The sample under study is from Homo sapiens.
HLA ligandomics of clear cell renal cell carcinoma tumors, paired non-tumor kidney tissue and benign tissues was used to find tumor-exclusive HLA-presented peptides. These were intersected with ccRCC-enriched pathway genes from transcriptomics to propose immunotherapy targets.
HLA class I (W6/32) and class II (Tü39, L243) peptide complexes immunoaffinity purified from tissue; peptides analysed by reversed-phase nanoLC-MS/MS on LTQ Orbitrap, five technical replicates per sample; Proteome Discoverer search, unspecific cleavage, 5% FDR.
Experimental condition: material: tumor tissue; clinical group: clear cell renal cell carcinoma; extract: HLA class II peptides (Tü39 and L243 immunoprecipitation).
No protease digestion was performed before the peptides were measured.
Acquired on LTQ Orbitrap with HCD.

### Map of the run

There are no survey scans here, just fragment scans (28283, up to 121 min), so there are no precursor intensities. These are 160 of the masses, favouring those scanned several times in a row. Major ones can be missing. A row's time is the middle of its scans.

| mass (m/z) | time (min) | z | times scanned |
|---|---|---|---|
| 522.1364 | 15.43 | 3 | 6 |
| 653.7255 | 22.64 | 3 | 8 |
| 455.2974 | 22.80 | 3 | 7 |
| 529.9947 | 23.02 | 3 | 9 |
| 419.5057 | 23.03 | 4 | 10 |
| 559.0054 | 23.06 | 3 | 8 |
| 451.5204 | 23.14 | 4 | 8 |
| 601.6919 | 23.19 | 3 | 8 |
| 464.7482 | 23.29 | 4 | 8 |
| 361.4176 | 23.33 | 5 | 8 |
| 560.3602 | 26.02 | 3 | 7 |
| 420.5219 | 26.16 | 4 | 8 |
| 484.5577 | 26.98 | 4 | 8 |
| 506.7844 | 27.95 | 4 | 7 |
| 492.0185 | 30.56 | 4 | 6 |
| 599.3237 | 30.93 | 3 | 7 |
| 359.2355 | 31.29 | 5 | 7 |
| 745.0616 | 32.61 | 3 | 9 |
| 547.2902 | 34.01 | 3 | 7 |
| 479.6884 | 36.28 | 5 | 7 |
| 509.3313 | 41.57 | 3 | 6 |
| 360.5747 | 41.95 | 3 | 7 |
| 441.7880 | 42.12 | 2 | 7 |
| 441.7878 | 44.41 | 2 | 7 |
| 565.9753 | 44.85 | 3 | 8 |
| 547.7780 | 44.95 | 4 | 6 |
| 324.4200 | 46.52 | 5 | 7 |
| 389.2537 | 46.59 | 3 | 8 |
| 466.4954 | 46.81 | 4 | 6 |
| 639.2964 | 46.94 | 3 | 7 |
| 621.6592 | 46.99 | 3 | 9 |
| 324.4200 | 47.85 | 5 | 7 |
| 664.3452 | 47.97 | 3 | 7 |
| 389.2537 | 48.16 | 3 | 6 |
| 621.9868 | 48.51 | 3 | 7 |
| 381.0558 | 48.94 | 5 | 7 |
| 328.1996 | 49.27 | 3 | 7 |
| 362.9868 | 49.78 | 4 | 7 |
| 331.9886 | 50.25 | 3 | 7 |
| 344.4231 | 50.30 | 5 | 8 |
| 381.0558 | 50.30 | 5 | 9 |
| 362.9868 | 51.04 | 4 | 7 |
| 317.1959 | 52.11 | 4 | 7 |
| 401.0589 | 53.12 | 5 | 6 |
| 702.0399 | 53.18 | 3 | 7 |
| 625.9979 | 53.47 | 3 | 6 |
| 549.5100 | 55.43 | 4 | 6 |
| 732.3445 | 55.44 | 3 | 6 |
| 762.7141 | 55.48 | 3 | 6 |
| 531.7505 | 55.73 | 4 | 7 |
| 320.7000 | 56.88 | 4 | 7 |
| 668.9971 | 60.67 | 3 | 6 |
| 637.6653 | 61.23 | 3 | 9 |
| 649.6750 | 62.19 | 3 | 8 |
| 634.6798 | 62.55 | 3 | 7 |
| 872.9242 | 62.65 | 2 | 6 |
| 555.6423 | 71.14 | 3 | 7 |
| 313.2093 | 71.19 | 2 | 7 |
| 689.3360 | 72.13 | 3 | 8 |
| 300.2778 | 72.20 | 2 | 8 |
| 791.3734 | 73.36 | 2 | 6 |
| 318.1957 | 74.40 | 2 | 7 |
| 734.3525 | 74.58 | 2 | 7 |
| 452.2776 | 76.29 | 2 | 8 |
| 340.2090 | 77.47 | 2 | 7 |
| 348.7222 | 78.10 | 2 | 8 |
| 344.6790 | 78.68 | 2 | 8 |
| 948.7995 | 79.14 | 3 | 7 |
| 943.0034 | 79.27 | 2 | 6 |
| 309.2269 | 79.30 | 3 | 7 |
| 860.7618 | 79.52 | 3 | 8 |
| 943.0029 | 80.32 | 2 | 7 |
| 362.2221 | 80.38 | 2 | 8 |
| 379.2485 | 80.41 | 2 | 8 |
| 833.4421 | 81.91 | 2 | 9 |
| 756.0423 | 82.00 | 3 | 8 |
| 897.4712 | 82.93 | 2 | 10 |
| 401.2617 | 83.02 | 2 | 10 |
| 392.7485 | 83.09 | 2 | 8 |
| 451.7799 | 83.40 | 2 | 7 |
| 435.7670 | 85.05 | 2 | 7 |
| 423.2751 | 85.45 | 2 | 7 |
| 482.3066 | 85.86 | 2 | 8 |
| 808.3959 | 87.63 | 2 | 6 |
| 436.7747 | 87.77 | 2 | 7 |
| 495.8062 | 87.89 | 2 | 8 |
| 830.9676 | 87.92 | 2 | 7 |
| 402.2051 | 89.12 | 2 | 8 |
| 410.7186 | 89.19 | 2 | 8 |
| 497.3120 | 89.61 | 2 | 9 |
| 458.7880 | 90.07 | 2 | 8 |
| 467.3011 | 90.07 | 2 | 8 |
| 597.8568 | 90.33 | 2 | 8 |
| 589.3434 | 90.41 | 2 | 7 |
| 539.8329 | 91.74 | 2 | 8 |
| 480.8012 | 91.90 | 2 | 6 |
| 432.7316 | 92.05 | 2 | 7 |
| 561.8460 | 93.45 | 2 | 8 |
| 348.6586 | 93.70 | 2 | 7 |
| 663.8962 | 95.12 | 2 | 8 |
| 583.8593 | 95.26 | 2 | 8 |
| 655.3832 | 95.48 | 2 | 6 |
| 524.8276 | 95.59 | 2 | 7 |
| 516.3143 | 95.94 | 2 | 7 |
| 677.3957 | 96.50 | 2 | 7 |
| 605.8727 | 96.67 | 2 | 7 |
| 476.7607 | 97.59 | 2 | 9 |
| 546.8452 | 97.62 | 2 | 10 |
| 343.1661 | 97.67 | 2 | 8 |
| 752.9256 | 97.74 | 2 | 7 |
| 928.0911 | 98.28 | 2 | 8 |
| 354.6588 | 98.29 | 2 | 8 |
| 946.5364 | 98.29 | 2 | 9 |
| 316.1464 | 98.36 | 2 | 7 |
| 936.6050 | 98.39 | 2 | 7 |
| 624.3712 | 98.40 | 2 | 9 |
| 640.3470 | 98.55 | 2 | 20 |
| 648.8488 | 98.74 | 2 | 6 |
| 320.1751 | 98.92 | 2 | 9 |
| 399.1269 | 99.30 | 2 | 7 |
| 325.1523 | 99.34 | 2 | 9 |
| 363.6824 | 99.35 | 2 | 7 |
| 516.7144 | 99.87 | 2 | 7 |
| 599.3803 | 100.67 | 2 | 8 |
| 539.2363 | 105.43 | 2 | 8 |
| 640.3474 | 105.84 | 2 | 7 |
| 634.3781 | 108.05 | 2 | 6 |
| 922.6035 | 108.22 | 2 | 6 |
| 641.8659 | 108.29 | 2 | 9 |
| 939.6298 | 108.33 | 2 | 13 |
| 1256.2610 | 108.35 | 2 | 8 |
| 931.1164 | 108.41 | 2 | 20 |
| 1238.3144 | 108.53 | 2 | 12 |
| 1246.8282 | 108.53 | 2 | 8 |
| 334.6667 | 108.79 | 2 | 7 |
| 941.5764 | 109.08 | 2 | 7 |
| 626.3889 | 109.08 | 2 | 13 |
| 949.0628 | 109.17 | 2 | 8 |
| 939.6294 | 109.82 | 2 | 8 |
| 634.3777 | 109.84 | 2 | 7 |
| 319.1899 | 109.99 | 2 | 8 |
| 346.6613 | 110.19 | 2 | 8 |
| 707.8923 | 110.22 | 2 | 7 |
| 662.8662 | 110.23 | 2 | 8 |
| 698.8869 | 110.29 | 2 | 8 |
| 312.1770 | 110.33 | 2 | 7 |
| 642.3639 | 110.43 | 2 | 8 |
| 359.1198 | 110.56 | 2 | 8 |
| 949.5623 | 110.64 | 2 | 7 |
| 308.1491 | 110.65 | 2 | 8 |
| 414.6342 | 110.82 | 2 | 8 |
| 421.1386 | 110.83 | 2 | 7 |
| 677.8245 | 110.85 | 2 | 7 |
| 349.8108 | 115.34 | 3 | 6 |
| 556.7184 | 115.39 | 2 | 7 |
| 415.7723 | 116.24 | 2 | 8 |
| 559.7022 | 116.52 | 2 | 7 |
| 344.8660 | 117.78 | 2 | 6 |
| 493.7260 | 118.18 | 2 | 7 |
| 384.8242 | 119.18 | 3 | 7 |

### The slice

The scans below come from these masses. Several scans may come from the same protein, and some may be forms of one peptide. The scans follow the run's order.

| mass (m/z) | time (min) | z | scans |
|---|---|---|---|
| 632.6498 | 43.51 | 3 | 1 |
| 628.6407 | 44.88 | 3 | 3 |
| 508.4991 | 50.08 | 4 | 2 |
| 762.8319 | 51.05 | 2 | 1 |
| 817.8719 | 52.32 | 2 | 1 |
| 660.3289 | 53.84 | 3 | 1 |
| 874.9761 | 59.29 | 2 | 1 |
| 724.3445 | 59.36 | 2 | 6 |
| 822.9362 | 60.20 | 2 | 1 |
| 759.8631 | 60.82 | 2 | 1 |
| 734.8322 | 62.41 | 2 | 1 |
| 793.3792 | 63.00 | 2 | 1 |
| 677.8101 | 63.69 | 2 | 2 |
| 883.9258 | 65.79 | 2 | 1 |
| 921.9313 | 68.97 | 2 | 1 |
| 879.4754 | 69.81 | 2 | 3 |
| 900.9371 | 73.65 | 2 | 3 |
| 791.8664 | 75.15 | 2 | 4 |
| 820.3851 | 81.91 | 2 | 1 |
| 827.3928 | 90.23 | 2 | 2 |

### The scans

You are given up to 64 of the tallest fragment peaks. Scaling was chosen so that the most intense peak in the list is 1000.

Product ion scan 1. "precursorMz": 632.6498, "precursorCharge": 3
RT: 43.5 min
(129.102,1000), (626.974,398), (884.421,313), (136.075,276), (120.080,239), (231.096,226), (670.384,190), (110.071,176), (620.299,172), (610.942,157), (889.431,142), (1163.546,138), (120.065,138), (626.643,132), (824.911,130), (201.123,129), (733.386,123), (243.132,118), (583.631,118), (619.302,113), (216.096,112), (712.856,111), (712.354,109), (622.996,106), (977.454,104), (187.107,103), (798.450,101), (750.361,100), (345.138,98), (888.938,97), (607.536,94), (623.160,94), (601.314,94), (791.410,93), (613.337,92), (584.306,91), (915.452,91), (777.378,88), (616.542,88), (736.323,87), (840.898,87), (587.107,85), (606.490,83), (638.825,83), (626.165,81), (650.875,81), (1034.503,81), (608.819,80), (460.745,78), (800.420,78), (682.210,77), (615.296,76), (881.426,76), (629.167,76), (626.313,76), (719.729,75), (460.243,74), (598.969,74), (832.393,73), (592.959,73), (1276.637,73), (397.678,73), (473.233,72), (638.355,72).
Identified fragments: y1 at 120.065, y8++ at 460.243, y9 at 1034.503, y10 at 1163.546, y11 at 1276.637, y11++ at 638.825, y12++ at 712.354, y14++ at 840.898, y15++ at 884.421, b4 at 473.233, b5 at 620.299, b6 at 733.386, b8 at 977.454, b15++ at 888.938, y2-H2O at 231.096, y14-NH3++ at 832.393, prec-H2O+++ at 626.643, prec-NH3+++ at 626.974, SQE internal at 345.138, immonium F at 120.080, y8++ M+1 at 460.745, y12++ M+1 at 712.856, b15++ M+1 at 889.431
Proposed sequence: KSQEFLEDADRKSLET, 99%

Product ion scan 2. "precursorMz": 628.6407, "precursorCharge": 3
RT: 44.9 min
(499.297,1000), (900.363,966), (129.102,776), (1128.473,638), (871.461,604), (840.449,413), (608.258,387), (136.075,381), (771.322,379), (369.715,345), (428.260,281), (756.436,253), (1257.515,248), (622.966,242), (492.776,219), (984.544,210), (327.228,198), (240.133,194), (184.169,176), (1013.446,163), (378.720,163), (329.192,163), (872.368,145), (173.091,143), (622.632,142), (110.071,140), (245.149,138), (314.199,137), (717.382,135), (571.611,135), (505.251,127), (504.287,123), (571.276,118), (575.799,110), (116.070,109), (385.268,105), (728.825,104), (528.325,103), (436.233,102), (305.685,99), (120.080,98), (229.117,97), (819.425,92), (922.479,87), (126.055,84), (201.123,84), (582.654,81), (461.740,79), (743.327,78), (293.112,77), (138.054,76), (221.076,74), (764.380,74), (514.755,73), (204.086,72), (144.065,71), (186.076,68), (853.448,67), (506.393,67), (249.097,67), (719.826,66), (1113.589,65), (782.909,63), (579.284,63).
Identified fragments: y2 at 173.091, y3 at 329.192, y4 at 428.260, y5 at 499.297, y6++ at 314.199, y7 at 756.436, y7++ at 378.720, y8 at 871.461, y8++ at 436.233, y9 at 984.544, y9++ at 492.776, y10 at 1113.589, b4 at 505.251, b5 at 608.258, b6 at 771.322, b7 at 900.363, b8 at 1013.446, b9 at 1128.473, b10 at 1257.515, b12++ at 728.825, y6-NH3++ at 305.685, y7-H2O++ at 369.715, y8-H2O at 853.448, b12-H2O++ at 719.826, a6 at 743.327, a7 at 872.368, prec-H2O+++ at 622.632, prec-NH3+++ at 622.966, LD-CO internal at 201.123, LD internal at 229.117, YE internal at 293.112, immonium Y at 136.075
Proposed sequence: RGQYCYELDEKAVRPG, 99%

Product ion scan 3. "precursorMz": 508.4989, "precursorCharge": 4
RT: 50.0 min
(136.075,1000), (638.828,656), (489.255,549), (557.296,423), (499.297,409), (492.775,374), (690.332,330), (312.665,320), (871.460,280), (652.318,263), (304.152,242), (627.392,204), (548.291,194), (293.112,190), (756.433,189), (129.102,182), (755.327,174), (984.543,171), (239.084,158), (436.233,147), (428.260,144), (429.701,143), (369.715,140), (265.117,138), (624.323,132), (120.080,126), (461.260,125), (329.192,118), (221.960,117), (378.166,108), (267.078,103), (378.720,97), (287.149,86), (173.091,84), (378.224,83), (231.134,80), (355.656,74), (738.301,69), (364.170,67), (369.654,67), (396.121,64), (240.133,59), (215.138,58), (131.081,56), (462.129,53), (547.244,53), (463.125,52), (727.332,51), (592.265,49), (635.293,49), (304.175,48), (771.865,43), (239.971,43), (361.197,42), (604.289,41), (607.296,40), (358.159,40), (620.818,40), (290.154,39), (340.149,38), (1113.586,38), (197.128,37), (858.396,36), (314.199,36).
Against scan 2, the neutral mass is about 147.07 Da heavier. Shared peaks include scan 2's y6++, y7, y7++, y8, y8++, y9, y9++ and y10. Shifted by that mass: that scan's b4 to 652.318 (b5 here), b5 to 755.327 (b6 here).
Identified fragments: y2 at 173.091, y3 at 329.192, y4 at 428.260, y5 at 499.297, y6 at 627.392, y6++ at 314.199, y7 at 756.433, y7++ at 378.720, y8 at 871.460, y8++ at 436.233, y9 at 984.543, y9++ at 492.775, y10 at 1113.586, y10++ at 557.296, y11++ at 638.828, y12++ at 690.332, y13++ at 771.865, b2 at 304.175, b3 at 361.197, b4 at 489.255, b5 at 652.318, b6 at 755.327, b6++ at 378.166, y7-H2O++ at 369.715, y10-H2O++ at 548.291, b2-NH3 at 287.149, b5-NH3 at 635.293, b6-NH3 at 738.301, b6-NH3++ at 369.654, a4 at 461.260, a5 at 624.323, a6 at 727.332, YC-CO internal at 239.084, YE-CO internal at 265.117, YC internal at 267.078, YE internal at 293.112, ELD-H2O internal at 340.149, ELD internal at 358.159, CYE internal at 396.121, immonium F at 120.080, immonium Y at 136.075
Proposed sequence: FRGQYCYELDEKAVRPG, 99%

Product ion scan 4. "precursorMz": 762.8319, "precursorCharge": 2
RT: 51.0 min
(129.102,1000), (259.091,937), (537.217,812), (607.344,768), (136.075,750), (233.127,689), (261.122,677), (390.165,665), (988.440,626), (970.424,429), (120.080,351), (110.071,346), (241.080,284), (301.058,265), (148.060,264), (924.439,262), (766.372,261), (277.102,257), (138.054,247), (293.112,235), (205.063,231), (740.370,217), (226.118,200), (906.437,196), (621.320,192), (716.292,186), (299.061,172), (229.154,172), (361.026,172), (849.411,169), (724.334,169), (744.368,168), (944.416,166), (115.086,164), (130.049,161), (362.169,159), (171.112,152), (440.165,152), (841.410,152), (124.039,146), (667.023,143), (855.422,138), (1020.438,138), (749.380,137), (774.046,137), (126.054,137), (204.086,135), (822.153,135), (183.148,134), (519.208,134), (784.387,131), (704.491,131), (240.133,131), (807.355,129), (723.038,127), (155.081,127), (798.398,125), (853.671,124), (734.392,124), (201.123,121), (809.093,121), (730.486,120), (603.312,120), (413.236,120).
Identified fragments: y1 at 148.060, y2 at 277.102, y3 at 440.165, y4 at 537.217, b2 at 205.063, b6 at 724.334, b8 at 988.440, y1-H2O at 130.049, y2-H2O at 259.091, y4-H2O at 519.208, b8-CH4SO at 924.439, b8-H2O at 970.424, YTP internal at 362.169, PYE internal at 390.165, immonium Y at 136.075
Proposed sequence: GM[Oxidation]YKVEYTPYEE, 99%

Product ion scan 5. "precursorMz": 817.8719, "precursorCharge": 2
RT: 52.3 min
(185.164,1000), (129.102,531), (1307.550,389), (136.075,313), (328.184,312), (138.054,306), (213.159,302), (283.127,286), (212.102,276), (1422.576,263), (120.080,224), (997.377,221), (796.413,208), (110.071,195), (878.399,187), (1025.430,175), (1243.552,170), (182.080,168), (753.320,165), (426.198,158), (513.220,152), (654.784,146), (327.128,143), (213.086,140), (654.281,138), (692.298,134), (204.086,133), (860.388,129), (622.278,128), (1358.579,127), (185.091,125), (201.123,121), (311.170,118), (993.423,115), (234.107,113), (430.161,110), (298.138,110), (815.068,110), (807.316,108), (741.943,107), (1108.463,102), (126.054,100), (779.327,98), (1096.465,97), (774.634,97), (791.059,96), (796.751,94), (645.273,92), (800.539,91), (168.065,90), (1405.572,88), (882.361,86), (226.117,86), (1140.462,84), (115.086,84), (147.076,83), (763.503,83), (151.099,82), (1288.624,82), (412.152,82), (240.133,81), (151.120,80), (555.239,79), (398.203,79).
Identified fragments: y1 at 182.080, y2 at 283.127, y3 at 430.161, y6 at 753.320, y7 at 882.361, y9 at 1096.465, y11 at 1307.550, y11++ at 654.281, y12 at 1422.576, b2 at 213.159, b3 at 328.184, y3-H2O at 412.152, y11-CH4SO at 1243.552, y11-CH4SO++ at 622.278, y11-H2O++ at 645.273, y12-CH4SO at 1358.579, a2 at 185.164, DP-CO internal at 185.091, PN internal at 212.102, DP internal at 213.086, PNV internal at 311.170, DPN internal at 327.128, VDPN internal at 426.198, PNVDE internal at 555.239, PNVDEH internal at 692.298, immonium H at 110.071, immonium Y at 136.075, y11++ M+1 at 654.784
Proposed sequence: IVDPNVDEHSVM[Oxidation]TY, 99%

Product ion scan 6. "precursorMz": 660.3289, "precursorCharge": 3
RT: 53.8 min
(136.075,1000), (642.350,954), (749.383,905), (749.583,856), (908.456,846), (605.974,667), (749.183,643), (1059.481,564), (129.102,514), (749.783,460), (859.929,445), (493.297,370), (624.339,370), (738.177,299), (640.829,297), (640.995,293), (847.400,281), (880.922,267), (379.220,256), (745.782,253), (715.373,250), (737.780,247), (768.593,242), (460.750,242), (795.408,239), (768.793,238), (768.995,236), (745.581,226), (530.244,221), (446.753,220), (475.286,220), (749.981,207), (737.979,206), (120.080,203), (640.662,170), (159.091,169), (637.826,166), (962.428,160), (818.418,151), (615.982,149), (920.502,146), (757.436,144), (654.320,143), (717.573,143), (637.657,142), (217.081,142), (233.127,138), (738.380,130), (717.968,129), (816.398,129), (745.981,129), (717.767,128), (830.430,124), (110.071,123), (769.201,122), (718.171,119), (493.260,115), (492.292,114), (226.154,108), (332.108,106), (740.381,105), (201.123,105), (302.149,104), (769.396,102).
Identified fragments: y7 at 847.400, y8 at 962.428, y9 at 1059.481, y9++ at 530.244, y13++ at 795.408, y14++ at 859.929, y15++ at 908.456, y15+++ at 605.974, b7 at 920.502, b7++ at 460.750, b14++ at 830.430, a2 at 233.127, prec-H2O+++ at 654.320, PEKRFV internal at 757.436, immonium F at 120.080, immonium Y at 136.075, immonium W at 159.091
Proposed sequence: YPEKRFVPDGNRISWD, 90%

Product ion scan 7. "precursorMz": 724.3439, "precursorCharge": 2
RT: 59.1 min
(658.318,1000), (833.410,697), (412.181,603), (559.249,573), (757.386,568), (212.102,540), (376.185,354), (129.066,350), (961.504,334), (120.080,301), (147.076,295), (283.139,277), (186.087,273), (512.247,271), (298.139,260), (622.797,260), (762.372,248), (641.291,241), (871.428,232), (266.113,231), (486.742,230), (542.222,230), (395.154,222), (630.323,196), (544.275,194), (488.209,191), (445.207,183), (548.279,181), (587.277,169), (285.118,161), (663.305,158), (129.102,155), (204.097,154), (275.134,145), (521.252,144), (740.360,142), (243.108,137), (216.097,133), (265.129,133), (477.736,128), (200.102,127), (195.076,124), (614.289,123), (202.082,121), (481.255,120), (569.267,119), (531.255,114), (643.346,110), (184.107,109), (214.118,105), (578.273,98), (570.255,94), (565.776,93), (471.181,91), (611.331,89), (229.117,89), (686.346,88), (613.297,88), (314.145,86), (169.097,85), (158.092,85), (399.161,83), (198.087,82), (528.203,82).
Identified fragments: y2 at 147.076, y3 at 204.097, y4 at 275.134, b2 at 212.102, b3 at 283.139, b4 at 412.181, b5 at 559.249, b6 at 658.318, b7 at 757.386, b8 at 871.428, y2-H2O at 129.066, y3-H2O at 186.087, b2-NH3 at 195.076, b3-H2O at 265.129, b3-NH3 at 266.113, b4-NH3 at 395.154, b5-NH3 at 542.222, b6-NH3 at 641.291, b7-NH3 at 740.360, a2 at 184.107, a5 at 531.255, a6 at 630.323, PA internal at 169.097, NT-H2O internal at 198.087, AGA internal at 200.102, SN internal at 202.082, VN internal at 214.118, NT internal at 216.097, NAG internal at 243.108, PAE internal at 298.139, NAGA internal at 314.145, EFV internal at 376.185, PAEF internal at 445.207, PAEFV internal at 544.275, PAEFVV internal at 643.346, immonium F at 120.080
Proposed sequence: NPAEFVVNTSNAGAG, 99%

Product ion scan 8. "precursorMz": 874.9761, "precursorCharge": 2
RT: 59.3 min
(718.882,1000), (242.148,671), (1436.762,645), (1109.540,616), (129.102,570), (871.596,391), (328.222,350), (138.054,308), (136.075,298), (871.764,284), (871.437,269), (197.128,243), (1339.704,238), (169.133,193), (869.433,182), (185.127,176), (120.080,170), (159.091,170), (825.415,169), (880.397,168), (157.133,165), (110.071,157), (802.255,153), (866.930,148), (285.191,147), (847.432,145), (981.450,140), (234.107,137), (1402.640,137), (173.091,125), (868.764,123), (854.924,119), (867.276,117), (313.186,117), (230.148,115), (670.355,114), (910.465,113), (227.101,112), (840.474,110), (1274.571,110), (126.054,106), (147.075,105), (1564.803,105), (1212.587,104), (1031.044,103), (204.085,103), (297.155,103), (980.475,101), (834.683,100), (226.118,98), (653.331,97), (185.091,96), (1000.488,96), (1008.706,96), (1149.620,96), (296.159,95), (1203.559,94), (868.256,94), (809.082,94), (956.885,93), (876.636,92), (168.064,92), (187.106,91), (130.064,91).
Identified fragments: y3 at 328.222, y8 at 840.474, y13 at 1339.704, y13++ at 670.355, y14 at 1436.762, y14++ at 718.882, y16 at 1564.803, b2 at 185.127, b3 at 242.148, b4 at 313.186, a2 at 157.133, a4 at 285.191, GAP internal at 226.118, PPT internal at 296.159
Proposed sequence: AIGAPPTATEGPETKPVL, 90%

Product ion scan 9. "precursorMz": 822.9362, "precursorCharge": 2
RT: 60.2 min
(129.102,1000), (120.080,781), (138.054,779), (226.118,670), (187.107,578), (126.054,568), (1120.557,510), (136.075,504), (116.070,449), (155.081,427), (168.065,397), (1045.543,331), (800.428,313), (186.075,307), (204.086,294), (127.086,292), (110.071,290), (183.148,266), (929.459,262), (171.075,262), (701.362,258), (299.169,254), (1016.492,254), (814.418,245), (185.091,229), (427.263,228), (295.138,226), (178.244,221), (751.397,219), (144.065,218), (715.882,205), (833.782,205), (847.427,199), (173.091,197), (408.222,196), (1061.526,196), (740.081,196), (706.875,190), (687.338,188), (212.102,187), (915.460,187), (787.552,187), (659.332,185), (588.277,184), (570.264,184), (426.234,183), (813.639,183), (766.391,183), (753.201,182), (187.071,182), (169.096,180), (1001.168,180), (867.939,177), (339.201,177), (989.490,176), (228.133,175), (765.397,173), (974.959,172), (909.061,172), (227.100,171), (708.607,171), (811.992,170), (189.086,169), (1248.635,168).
Identified fragments: y1 at 116.070, y2 at 187.107, y15++ at 766.391, b3 at 339.201, b4 at 426.234, b6 at 701.362, b7 at 800.428, b8 at 915.460, b9 at 1016.492, b15++ at 765.397, y2-H2O at 169.096, b4-H2O at 408.222, a2 at 183.148, prec-NH3++ at 814.418, AGV internal at 228.133, AGVA internal at 299.169, PQSFQ internal at 588.277, immonium F at 120.080
Proposed sequence: LPQSFQVDTSKAGVAP, 99%

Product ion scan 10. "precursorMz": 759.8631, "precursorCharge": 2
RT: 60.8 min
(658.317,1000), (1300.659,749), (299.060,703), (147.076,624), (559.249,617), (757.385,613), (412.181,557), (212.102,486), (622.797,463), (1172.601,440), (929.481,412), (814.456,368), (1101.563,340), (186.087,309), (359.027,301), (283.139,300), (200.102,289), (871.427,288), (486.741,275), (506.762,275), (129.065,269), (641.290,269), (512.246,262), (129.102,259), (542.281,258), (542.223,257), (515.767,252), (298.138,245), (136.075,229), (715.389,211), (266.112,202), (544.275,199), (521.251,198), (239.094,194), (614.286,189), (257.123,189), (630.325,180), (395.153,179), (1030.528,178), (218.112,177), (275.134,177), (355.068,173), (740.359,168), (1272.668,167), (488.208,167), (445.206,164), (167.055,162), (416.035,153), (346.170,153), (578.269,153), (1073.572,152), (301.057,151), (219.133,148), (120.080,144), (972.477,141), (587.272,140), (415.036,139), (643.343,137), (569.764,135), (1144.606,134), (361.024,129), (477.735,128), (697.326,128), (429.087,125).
Compared with scan 7, the neutral mass is about 71.04 Da heavier. Recurring here: that scan's b2, b3, b4, b5, b6, b7 and b8. Shifted by that mass: that scan's y2 to 218.112 (y3 here), y3 to 275.134 (y4 here), y4 to 346.170 (y5 here).
Identified fragments: y2 at 147.076, y3 at 218.112, y4 at 275.134, y5 at 346.170, b2 at 212.102, b3 at 283.139, b4 at 412.181, b5 at 559.249, b6 at 658.317, b7 at 757.385, b8 at 871.427, b9 at 972.477, y2-H2O at 129.065, y3-H2O at 200.102, y4-H2O at 257.123, b3-NH3 at 266.112, b4-NH3 at 395.153, b5-NH3 at 542.223, b6-NH3 at 641.290, b7-NH3 at 740.359, a6 at 630.325, GAG internal at 186.087, PAE internal at 298.138, PAEF internal at 445.206, PAEFV internal at 544.275, PAEFVV internal at 643.343, immonium F at 120.080
Proposed sequence: NPAEFVVNTSNAGAGA, 99%
Another precursor seems to contribute: LRSWTAVDTAAQIS, 2+, precursor 759.90. Ions: y2 at 219.133, b6 at 715.389, b7 at 814.456, b8 at 929.481, b9 at 1030.528, b10 at 1101.563, b11 at 1172.601, b12 at 1300.659

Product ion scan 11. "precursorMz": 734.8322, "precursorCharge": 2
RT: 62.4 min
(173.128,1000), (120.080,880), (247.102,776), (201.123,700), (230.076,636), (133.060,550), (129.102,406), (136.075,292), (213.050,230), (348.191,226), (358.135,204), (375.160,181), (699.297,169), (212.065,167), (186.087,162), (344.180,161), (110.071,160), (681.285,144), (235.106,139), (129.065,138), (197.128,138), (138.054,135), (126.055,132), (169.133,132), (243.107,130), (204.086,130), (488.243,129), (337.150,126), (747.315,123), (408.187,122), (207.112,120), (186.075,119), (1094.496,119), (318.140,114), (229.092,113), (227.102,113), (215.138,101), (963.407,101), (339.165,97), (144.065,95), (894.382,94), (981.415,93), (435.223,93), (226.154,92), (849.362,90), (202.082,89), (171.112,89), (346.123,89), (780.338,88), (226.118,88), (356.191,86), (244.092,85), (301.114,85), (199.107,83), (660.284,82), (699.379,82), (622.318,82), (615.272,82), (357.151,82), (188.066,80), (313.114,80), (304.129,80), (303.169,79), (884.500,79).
Identified fragments: y1 at 133.060, y2 at 247.102, y3 at 318.140, y4 at 375.160, y5 at 488.243, b2 at 201.123, b3 at 348.191, b4 at 435.223, b7 at 780.338, b9 at 981.415, b10 at 1094.496, y2-H2O at 229.092, y2-NH3 at 230.076, y3-NH3 at 301.114, y4-H2O at 357.151, y4-NH3 at 358.135, b8-H2O at 849.362, b9-H2O at 963.407, a2 at 173.128, GA internal at 129.065, LG internal at 171.112, AN internal at 186.087, SN internal at 202.082, FS-CO internal at 207.112, FS internal at 235.106, GAN internal at 243.107, SEE internal at 346.123, NLGA internal at 356.191, immonium F at 120.080
Proposed sequence: SLFSSEESNLGANN, 99%

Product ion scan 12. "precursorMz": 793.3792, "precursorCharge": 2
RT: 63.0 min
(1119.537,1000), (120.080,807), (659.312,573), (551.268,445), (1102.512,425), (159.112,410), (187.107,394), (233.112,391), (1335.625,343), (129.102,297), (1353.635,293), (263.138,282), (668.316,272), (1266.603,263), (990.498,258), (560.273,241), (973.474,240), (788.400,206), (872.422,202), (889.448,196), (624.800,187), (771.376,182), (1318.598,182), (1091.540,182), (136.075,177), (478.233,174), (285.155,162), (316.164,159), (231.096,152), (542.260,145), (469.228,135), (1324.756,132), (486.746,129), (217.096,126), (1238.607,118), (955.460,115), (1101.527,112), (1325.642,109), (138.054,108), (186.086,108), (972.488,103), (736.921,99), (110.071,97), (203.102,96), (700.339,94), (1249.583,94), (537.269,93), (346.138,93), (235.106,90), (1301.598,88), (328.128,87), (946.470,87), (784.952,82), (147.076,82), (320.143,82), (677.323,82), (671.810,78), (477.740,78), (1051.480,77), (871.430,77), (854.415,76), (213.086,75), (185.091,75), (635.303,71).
Identified fragments: y2 at 233.112, y3 at 320.143, y11 at 1301.598, b2 at 186.086, b3 at 285.155, b7 at 788.400, b8 at 889.448, b9 at 990.498, b10 at 1119.537, b10++ at 560.273, b11 at 1266.603, b12 at 1353.635, b12++ at 677.323, b6-NH3 at 700.339, b7-NH3 at 771.376, b8-H2O at 871.430, b8-NH3 at 872.422, b9-H2O at 972.488, b9-NH3 at 973.474, b9-H2O++ at 486.746, b10-H2O at 1101.527, b10-NH3 at 1102.512, b10-H2O++ at 551.268, b11-NH3 at 1249.583, b11-H2O++ at 624.800, b12-H2O at 1335.625, b12-H2O++ at 668.316, a10 at 1091.540, a11 at 1238.607, a12 at 1325.642, SV-CO internal at 159.112, TT-H2O internal at 185.091, SV internal at 187.107, TT internal at 203.102, TE-H2O internal at 213.086, FS-H2O internal at 217.096, TE internal at 231.096, FS internal at 235.106, immonium F at 120.080
Proposed sequence: QGVFREATTEFSVD, 99%

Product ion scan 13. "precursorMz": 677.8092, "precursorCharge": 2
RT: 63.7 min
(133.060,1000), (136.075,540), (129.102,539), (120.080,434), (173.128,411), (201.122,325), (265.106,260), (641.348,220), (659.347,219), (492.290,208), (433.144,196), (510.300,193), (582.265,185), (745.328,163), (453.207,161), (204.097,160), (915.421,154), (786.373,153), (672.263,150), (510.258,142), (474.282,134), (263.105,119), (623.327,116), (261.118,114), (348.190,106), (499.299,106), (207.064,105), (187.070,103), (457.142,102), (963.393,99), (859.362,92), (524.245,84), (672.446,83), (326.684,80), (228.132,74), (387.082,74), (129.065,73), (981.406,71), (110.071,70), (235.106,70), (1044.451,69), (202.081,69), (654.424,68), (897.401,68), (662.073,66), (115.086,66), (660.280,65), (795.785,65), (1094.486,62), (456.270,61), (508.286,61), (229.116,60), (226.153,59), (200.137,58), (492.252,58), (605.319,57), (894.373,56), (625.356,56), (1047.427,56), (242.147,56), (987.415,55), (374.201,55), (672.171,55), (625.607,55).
Compared with scan 11, this peptide measures about 114.05 Da lighter. Shared peaks include that scan's b2, b3, b9, b10 and y1. Moved by the same mass: that scan's y3 to 204.097 (y2 here), y4 to 261.118 (y3 here), y5 to 374.201 (y4 here).
Identified fragments: y1 at 133.060, y2 at 204.097, y3 at 261.118, y4 at 374.201, b2 at 201.122, b3 at 348.190, b9 at 981.406, b10 at 1094.486, y2-NH3 at 187.070, b9-H2O at 963.393, a2 at 173.128, LGA internal at 242.147, immonium F at 120.080
Proposed sequence: SLFSSEESNLGAN, 99%

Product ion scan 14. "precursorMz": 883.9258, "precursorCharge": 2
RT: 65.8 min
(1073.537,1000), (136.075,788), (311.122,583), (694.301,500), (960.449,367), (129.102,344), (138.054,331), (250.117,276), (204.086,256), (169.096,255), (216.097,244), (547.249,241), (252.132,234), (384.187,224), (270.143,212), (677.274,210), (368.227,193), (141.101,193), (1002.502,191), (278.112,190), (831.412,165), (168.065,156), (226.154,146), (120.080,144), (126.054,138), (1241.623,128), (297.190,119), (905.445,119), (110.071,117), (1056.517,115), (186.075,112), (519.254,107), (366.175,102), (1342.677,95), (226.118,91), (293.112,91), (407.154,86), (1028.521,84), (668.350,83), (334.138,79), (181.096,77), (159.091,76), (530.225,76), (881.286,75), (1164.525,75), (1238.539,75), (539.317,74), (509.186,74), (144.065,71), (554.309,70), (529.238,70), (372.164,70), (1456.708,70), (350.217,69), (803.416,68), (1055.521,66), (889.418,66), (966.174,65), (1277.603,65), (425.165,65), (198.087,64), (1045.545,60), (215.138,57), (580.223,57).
Identified fragments: y2 at 311.122, y3 at 425.165, y6 at 694.301, b2 at 169.096, b3 at 297.190, b4 at 368.227, b5 at 554.309, b6 at 668.350, b7 at 831.412, b8 at 960.449, b9 at 1073.537, b11 at 1241.623, b12 at 1342.677, b13 at 1456.708, y2-H2O at 293.112, y3-H2O at 407.154, y4-NH3 at 509.186, y5-NH3 at 580.223, y6-NH3 at 677.274, b4-H2O at 350.217, b9-H2O at 1055.521, b9-NH3 at 1056.517, a2 at 141.101, a7 at 803.416, a9 at 1045.545, TN-H2O internal at 198.087, TN internal at 216.097, PK internal at 226.154, NY-CO internal at 250.117, PAT-H2O internal at 252.132, PAT internal at 270.143, NY internal at 278.112, AWN internal at 372.164, PATN internal at 384.187, PATNY internal at 547.249, immonium Y at 136.075, immonium W at 159.091
Proposed sequence: APKAWNYELPATNYE, 99%

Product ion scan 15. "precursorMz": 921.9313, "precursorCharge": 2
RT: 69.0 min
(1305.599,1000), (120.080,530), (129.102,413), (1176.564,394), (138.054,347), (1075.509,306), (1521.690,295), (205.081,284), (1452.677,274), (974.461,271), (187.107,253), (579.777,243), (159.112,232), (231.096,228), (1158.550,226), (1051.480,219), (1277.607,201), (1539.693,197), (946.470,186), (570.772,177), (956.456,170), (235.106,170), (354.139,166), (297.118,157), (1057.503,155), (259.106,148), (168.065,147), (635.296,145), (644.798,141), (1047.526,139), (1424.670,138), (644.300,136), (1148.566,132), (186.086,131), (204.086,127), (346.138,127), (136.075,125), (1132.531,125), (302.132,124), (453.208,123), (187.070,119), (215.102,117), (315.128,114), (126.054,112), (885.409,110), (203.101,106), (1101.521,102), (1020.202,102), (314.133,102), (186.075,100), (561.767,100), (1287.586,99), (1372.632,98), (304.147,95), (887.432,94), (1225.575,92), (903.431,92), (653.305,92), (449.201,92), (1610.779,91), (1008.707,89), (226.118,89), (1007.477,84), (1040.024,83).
Identified fragments: y2 at 205.081, y3 at 304.147, y11 at 1225.575, y12 at 1372.632, b2 at 187.070, b3 at 315.128, b8 at 903.431, b9 at 974.461, b10 at 1075.509, b11 at 1176.564, b12 at 1305.599, b12++ at 653.305, b13 at 1452.677, b14 at 1539.693, b3-H2O at 297.118, b4-H2O at 354.139, b5-H2O at 453.208, b8-H2O at 885.409, b9-H2O at 956.456, b10-H2O at 1057.503, b11-H2O at 1158.550, b11-H2O++ at 579.777, b12-H2O at 1287.586, b12-H2O++ at 644.300, b12-NH3++ at 644.798, b14-H2O at 1521.690, a9 at 946.470, a11 at 1148.566, a12 at 1277.607, a13 at 1424.670, SV-CO internal at 159.112, GQ internal at 186.086, SV internal at 187.107, TT internal at 203.101, VD internal at 215.102, TE internal at 231.096, FS internal at 235.106, EAT internal at 302.132, FSVD internal at 449.201, immonium F at 120.080
Proposed sequence: EGQGVFREATTEFSVDA, 99%

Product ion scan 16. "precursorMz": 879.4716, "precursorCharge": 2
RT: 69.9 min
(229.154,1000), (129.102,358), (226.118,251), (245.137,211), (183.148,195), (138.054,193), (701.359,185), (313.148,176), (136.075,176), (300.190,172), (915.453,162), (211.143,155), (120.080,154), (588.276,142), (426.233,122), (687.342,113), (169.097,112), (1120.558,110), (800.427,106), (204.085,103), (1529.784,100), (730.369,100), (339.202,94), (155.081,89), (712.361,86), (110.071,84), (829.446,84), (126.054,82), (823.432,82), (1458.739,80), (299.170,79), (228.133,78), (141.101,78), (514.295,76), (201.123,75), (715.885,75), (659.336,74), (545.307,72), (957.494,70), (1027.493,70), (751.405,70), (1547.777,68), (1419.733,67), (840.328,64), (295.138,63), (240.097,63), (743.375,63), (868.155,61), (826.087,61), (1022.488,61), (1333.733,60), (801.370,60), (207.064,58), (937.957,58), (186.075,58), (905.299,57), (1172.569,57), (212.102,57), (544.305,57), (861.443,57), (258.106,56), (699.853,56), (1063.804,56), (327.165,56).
Relative to scan 9, the neutral mass is about 113.07 Da heavier. Recurring here: scan 9's b3, b4, b6, b7 and b8.
Identified fragments: y2 at 229.154, y3 at 300.190, y14 at 1419.733, b2 at 211.143, b3 at 339.202, b4 at 426.233, b6 at 701.359, b7 at 800.427, b8 at 915.453, b14 at 1458.739, b15 at 1529.784, a2 at 183.148, AGV internal at 228.133, PQS-H2O internal at 295.138, AGVA internal at 299.170, PQS internal at 313.148, PQSFQ internal at 588.276, PQSFQV internal at 687.342, immonium F at 120.080
Proposed sequence: LPQSFQVDTSKAGVAPL, 99%

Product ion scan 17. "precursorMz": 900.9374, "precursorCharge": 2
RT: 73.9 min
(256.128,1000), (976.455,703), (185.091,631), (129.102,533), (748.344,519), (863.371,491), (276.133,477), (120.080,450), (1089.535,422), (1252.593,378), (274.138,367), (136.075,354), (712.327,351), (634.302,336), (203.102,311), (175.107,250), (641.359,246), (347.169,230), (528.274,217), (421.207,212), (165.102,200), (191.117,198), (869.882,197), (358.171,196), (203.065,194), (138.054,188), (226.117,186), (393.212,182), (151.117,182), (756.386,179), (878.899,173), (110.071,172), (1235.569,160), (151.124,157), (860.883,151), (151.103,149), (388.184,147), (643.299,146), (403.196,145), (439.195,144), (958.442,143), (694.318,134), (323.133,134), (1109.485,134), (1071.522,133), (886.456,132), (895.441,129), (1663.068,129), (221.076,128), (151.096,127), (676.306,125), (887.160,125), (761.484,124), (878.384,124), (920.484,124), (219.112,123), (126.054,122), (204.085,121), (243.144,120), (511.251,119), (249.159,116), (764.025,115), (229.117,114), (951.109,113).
Identified fragments: y2 at 221.076, y6 at 634.302, y7 at 748.344, y8 at 863.371, y9 at 976.455, y10 at 1089.535, y11 at 1252.593, b2 at 203.102, b3 at 274.138, b4 at 421.207, b6 at 712.327, y2-H2O at 203.065, y9-H2O at 958.442, y10-H2O at 1071.522, y11-NH3 at 1235.569, b2-H2O at 185.091, b3-H2O at 256.128, b4-H2O at 403.196, b6-H2O at 694.318, b8-H2O at 920.484, a2 at 175.107, a4 at 393.212, AF-CO internal at 191.117, AF internal at 219.112, ID internal at 229.117, NK internal at 243.144, FQ internal at 276.133, AFQ internal at 347.169, DNK internal at 358.171, FQY internal at 439.195, immonium F at 120.080, immonium Y at 136.075
Proposed sequence: TTAFQYIIDNKGIDSD, 99%

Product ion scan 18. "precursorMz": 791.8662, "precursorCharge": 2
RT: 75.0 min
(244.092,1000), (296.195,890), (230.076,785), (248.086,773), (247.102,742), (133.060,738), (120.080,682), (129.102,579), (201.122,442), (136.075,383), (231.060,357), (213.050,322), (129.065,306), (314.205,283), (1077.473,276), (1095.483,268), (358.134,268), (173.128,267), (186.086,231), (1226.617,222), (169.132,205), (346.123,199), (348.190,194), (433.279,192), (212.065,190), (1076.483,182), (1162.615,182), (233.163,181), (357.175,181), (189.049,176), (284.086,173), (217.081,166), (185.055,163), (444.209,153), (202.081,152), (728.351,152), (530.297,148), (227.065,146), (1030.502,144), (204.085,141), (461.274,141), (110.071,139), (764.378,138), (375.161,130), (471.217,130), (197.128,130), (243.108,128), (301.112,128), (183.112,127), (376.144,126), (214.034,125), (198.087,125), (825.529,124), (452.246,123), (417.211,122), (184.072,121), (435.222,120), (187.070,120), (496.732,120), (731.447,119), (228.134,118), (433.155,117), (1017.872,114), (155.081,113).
Identified fragments: -
Proposed sequence: not identified

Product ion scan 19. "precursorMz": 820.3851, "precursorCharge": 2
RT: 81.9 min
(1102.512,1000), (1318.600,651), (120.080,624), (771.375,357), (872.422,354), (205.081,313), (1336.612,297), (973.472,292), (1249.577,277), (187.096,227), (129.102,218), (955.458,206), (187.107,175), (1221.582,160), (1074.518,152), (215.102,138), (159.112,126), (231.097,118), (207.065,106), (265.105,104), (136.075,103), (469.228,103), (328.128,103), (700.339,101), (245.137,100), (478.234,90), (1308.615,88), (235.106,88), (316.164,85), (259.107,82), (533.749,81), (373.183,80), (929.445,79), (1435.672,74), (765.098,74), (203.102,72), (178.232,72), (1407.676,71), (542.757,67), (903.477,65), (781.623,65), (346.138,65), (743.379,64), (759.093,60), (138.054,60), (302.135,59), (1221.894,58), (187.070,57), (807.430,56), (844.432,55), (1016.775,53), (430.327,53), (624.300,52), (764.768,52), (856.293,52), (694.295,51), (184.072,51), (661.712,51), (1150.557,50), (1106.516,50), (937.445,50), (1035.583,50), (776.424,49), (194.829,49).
Relative to scan 15, the neutral mass is about 203.09 Da lighter. Recurring here: scan 15's y2. Moved by the same mass: that scan's b8 to 700.339 (b6 here), b9 to 771.375 (b7 here), b10 to 872.422 (b8 here), b11 to 973.472 (b9 here), b12 to 1102.512 (b10 here).
Identified fragments: y2 at 205.081, b6 at 700.339, b7 at 771.375, b8 at 872.422, b9 at 973.472, b10 at 1102.512, b11 at 1249.577, b12 at 1336.612, b13 at 1435.672, y2-H2O at 187.070, b9-H2O at 955.458, b9-H2O++ at 478.234, b10-H2O++ at 542.757, b12-H2O at 1318.600, a7 at 743.379, a8 at 844.432, a10 at 1074.518, a11 at 1221.582, a12 at 1308.615, a13 at 1407.676, SV-CO internal at 159.112, SV internal at 187.107, TT internal at 203.102, VD internal at 215.102, TE internal at 231.097, FS internal at 235.106, EAT internal at 302.135, immonium F at 120.080
Proposed sequence: [Gln->pyro-Glu]-QGVFREATTEFSVDA, 99%

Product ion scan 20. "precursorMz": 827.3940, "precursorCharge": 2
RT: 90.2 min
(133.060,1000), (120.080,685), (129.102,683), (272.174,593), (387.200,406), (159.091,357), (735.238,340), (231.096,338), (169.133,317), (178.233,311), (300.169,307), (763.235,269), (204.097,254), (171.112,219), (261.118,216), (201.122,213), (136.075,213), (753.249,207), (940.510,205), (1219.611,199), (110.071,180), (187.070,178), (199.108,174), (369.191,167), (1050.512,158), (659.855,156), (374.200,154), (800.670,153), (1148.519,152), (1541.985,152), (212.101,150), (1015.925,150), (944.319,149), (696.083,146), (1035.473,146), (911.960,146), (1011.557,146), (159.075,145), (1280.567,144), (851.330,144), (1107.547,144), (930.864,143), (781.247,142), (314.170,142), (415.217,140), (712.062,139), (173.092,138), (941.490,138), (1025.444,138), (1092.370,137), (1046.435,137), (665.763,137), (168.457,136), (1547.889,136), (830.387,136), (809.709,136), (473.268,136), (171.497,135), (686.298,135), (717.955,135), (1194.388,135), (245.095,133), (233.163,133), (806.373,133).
Against scan 13, the neutral mass is about 299.17 Da heavier. Shared peaks include scan 13's y1, y2, y3 and y4. Shifted by that mass: that scan's b9 to 1280.567 (b11 here).
Identified fragments: y1 at 133.060, y2 at 204.097, y3 at 261.118, y4 at 374.200, b2 at 300.169, b3 at 387.200, b11 at 1280.567, y2-NH3 at 187.070, y7-H2O at 686.298, b3-H2O at 369.191, b10-H2O at 1148.519, a2 at 272.174, immonium F at 120.080, immonium W at 159.091
Proposed sequence: WLSLFSSEESNLGAN, 90%

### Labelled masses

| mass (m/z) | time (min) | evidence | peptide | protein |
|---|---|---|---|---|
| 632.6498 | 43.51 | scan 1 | KSQEFLEDADRKSLET | VCAM1 |
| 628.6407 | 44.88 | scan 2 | RGQYCYELDEKAVRPG | VTN |
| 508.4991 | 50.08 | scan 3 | FRGQYCYELDEKAVRPG | VTN |
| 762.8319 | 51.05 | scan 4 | GM[Oxidation]YKVEYTPYEE | FLNA |
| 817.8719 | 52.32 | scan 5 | IVDPNVDEHSVM[Oxidation]TY | FLNA (or a close relative) |
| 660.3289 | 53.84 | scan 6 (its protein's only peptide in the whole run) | YPEKRFVPDGNRISWD | KDR (rests on one peptide) |
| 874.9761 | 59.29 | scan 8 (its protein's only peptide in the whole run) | AIGAPPTATEGPETKPVL | TRIM28 (rests on one peptide) |
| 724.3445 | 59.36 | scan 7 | NPAEFVVNTSNAGAG | FLNA |
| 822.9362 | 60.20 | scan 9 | LPQSFQVDTSKAGVAP | FLNA |
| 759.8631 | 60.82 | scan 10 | NPAEFVVNTSNAGAGA | FLNA |
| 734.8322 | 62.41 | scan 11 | SLFSSEESNLGANN | VTN |
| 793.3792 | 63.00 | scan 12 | QGVFREATTEFSVD | FLNA |
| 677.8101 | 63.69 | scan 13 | SLFSSEESNLGAN | VTN |
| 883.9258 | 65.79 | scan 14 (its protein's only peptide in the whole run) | APKAWNYELPATNYE | PROM1 (rests on one peptide) |
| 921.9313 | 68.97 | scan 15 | EGQGVFREATTEFSVDA | FLNA |
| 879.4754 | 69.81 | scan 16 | LPQSFQVDTSKAGVAPL | FLNA |
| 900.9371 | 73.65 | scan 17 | TTAFQYIIDNKGIDSD | CTSS |
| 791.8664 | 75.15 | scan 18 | no label | - |
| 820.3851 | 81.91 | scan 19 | [Gln->pyro-Glu]-QGVFREATTEFSVDA | FLNA |
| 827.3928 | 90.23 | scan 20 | WLSLFSSEESNLGAN | VTN |

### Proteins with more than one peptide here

- Scans 2, 3, 11, 13 and 20: 5 peptides of Vitronectin (VTN, P04004). These scans cover residues 175-191 and 401-416 of its 478 residues.
- Scans 4, 5, 7, 9, 10, 12, 15, 16 and 19: 9 peptides of Filamin-A (FLNA, P21333). These scans cover residues 247-260, 1266-1282, 1315-1326, 1467-1483 and 2446-2461 of its 2647 residues. 1 of the peptides could also come from a close relative.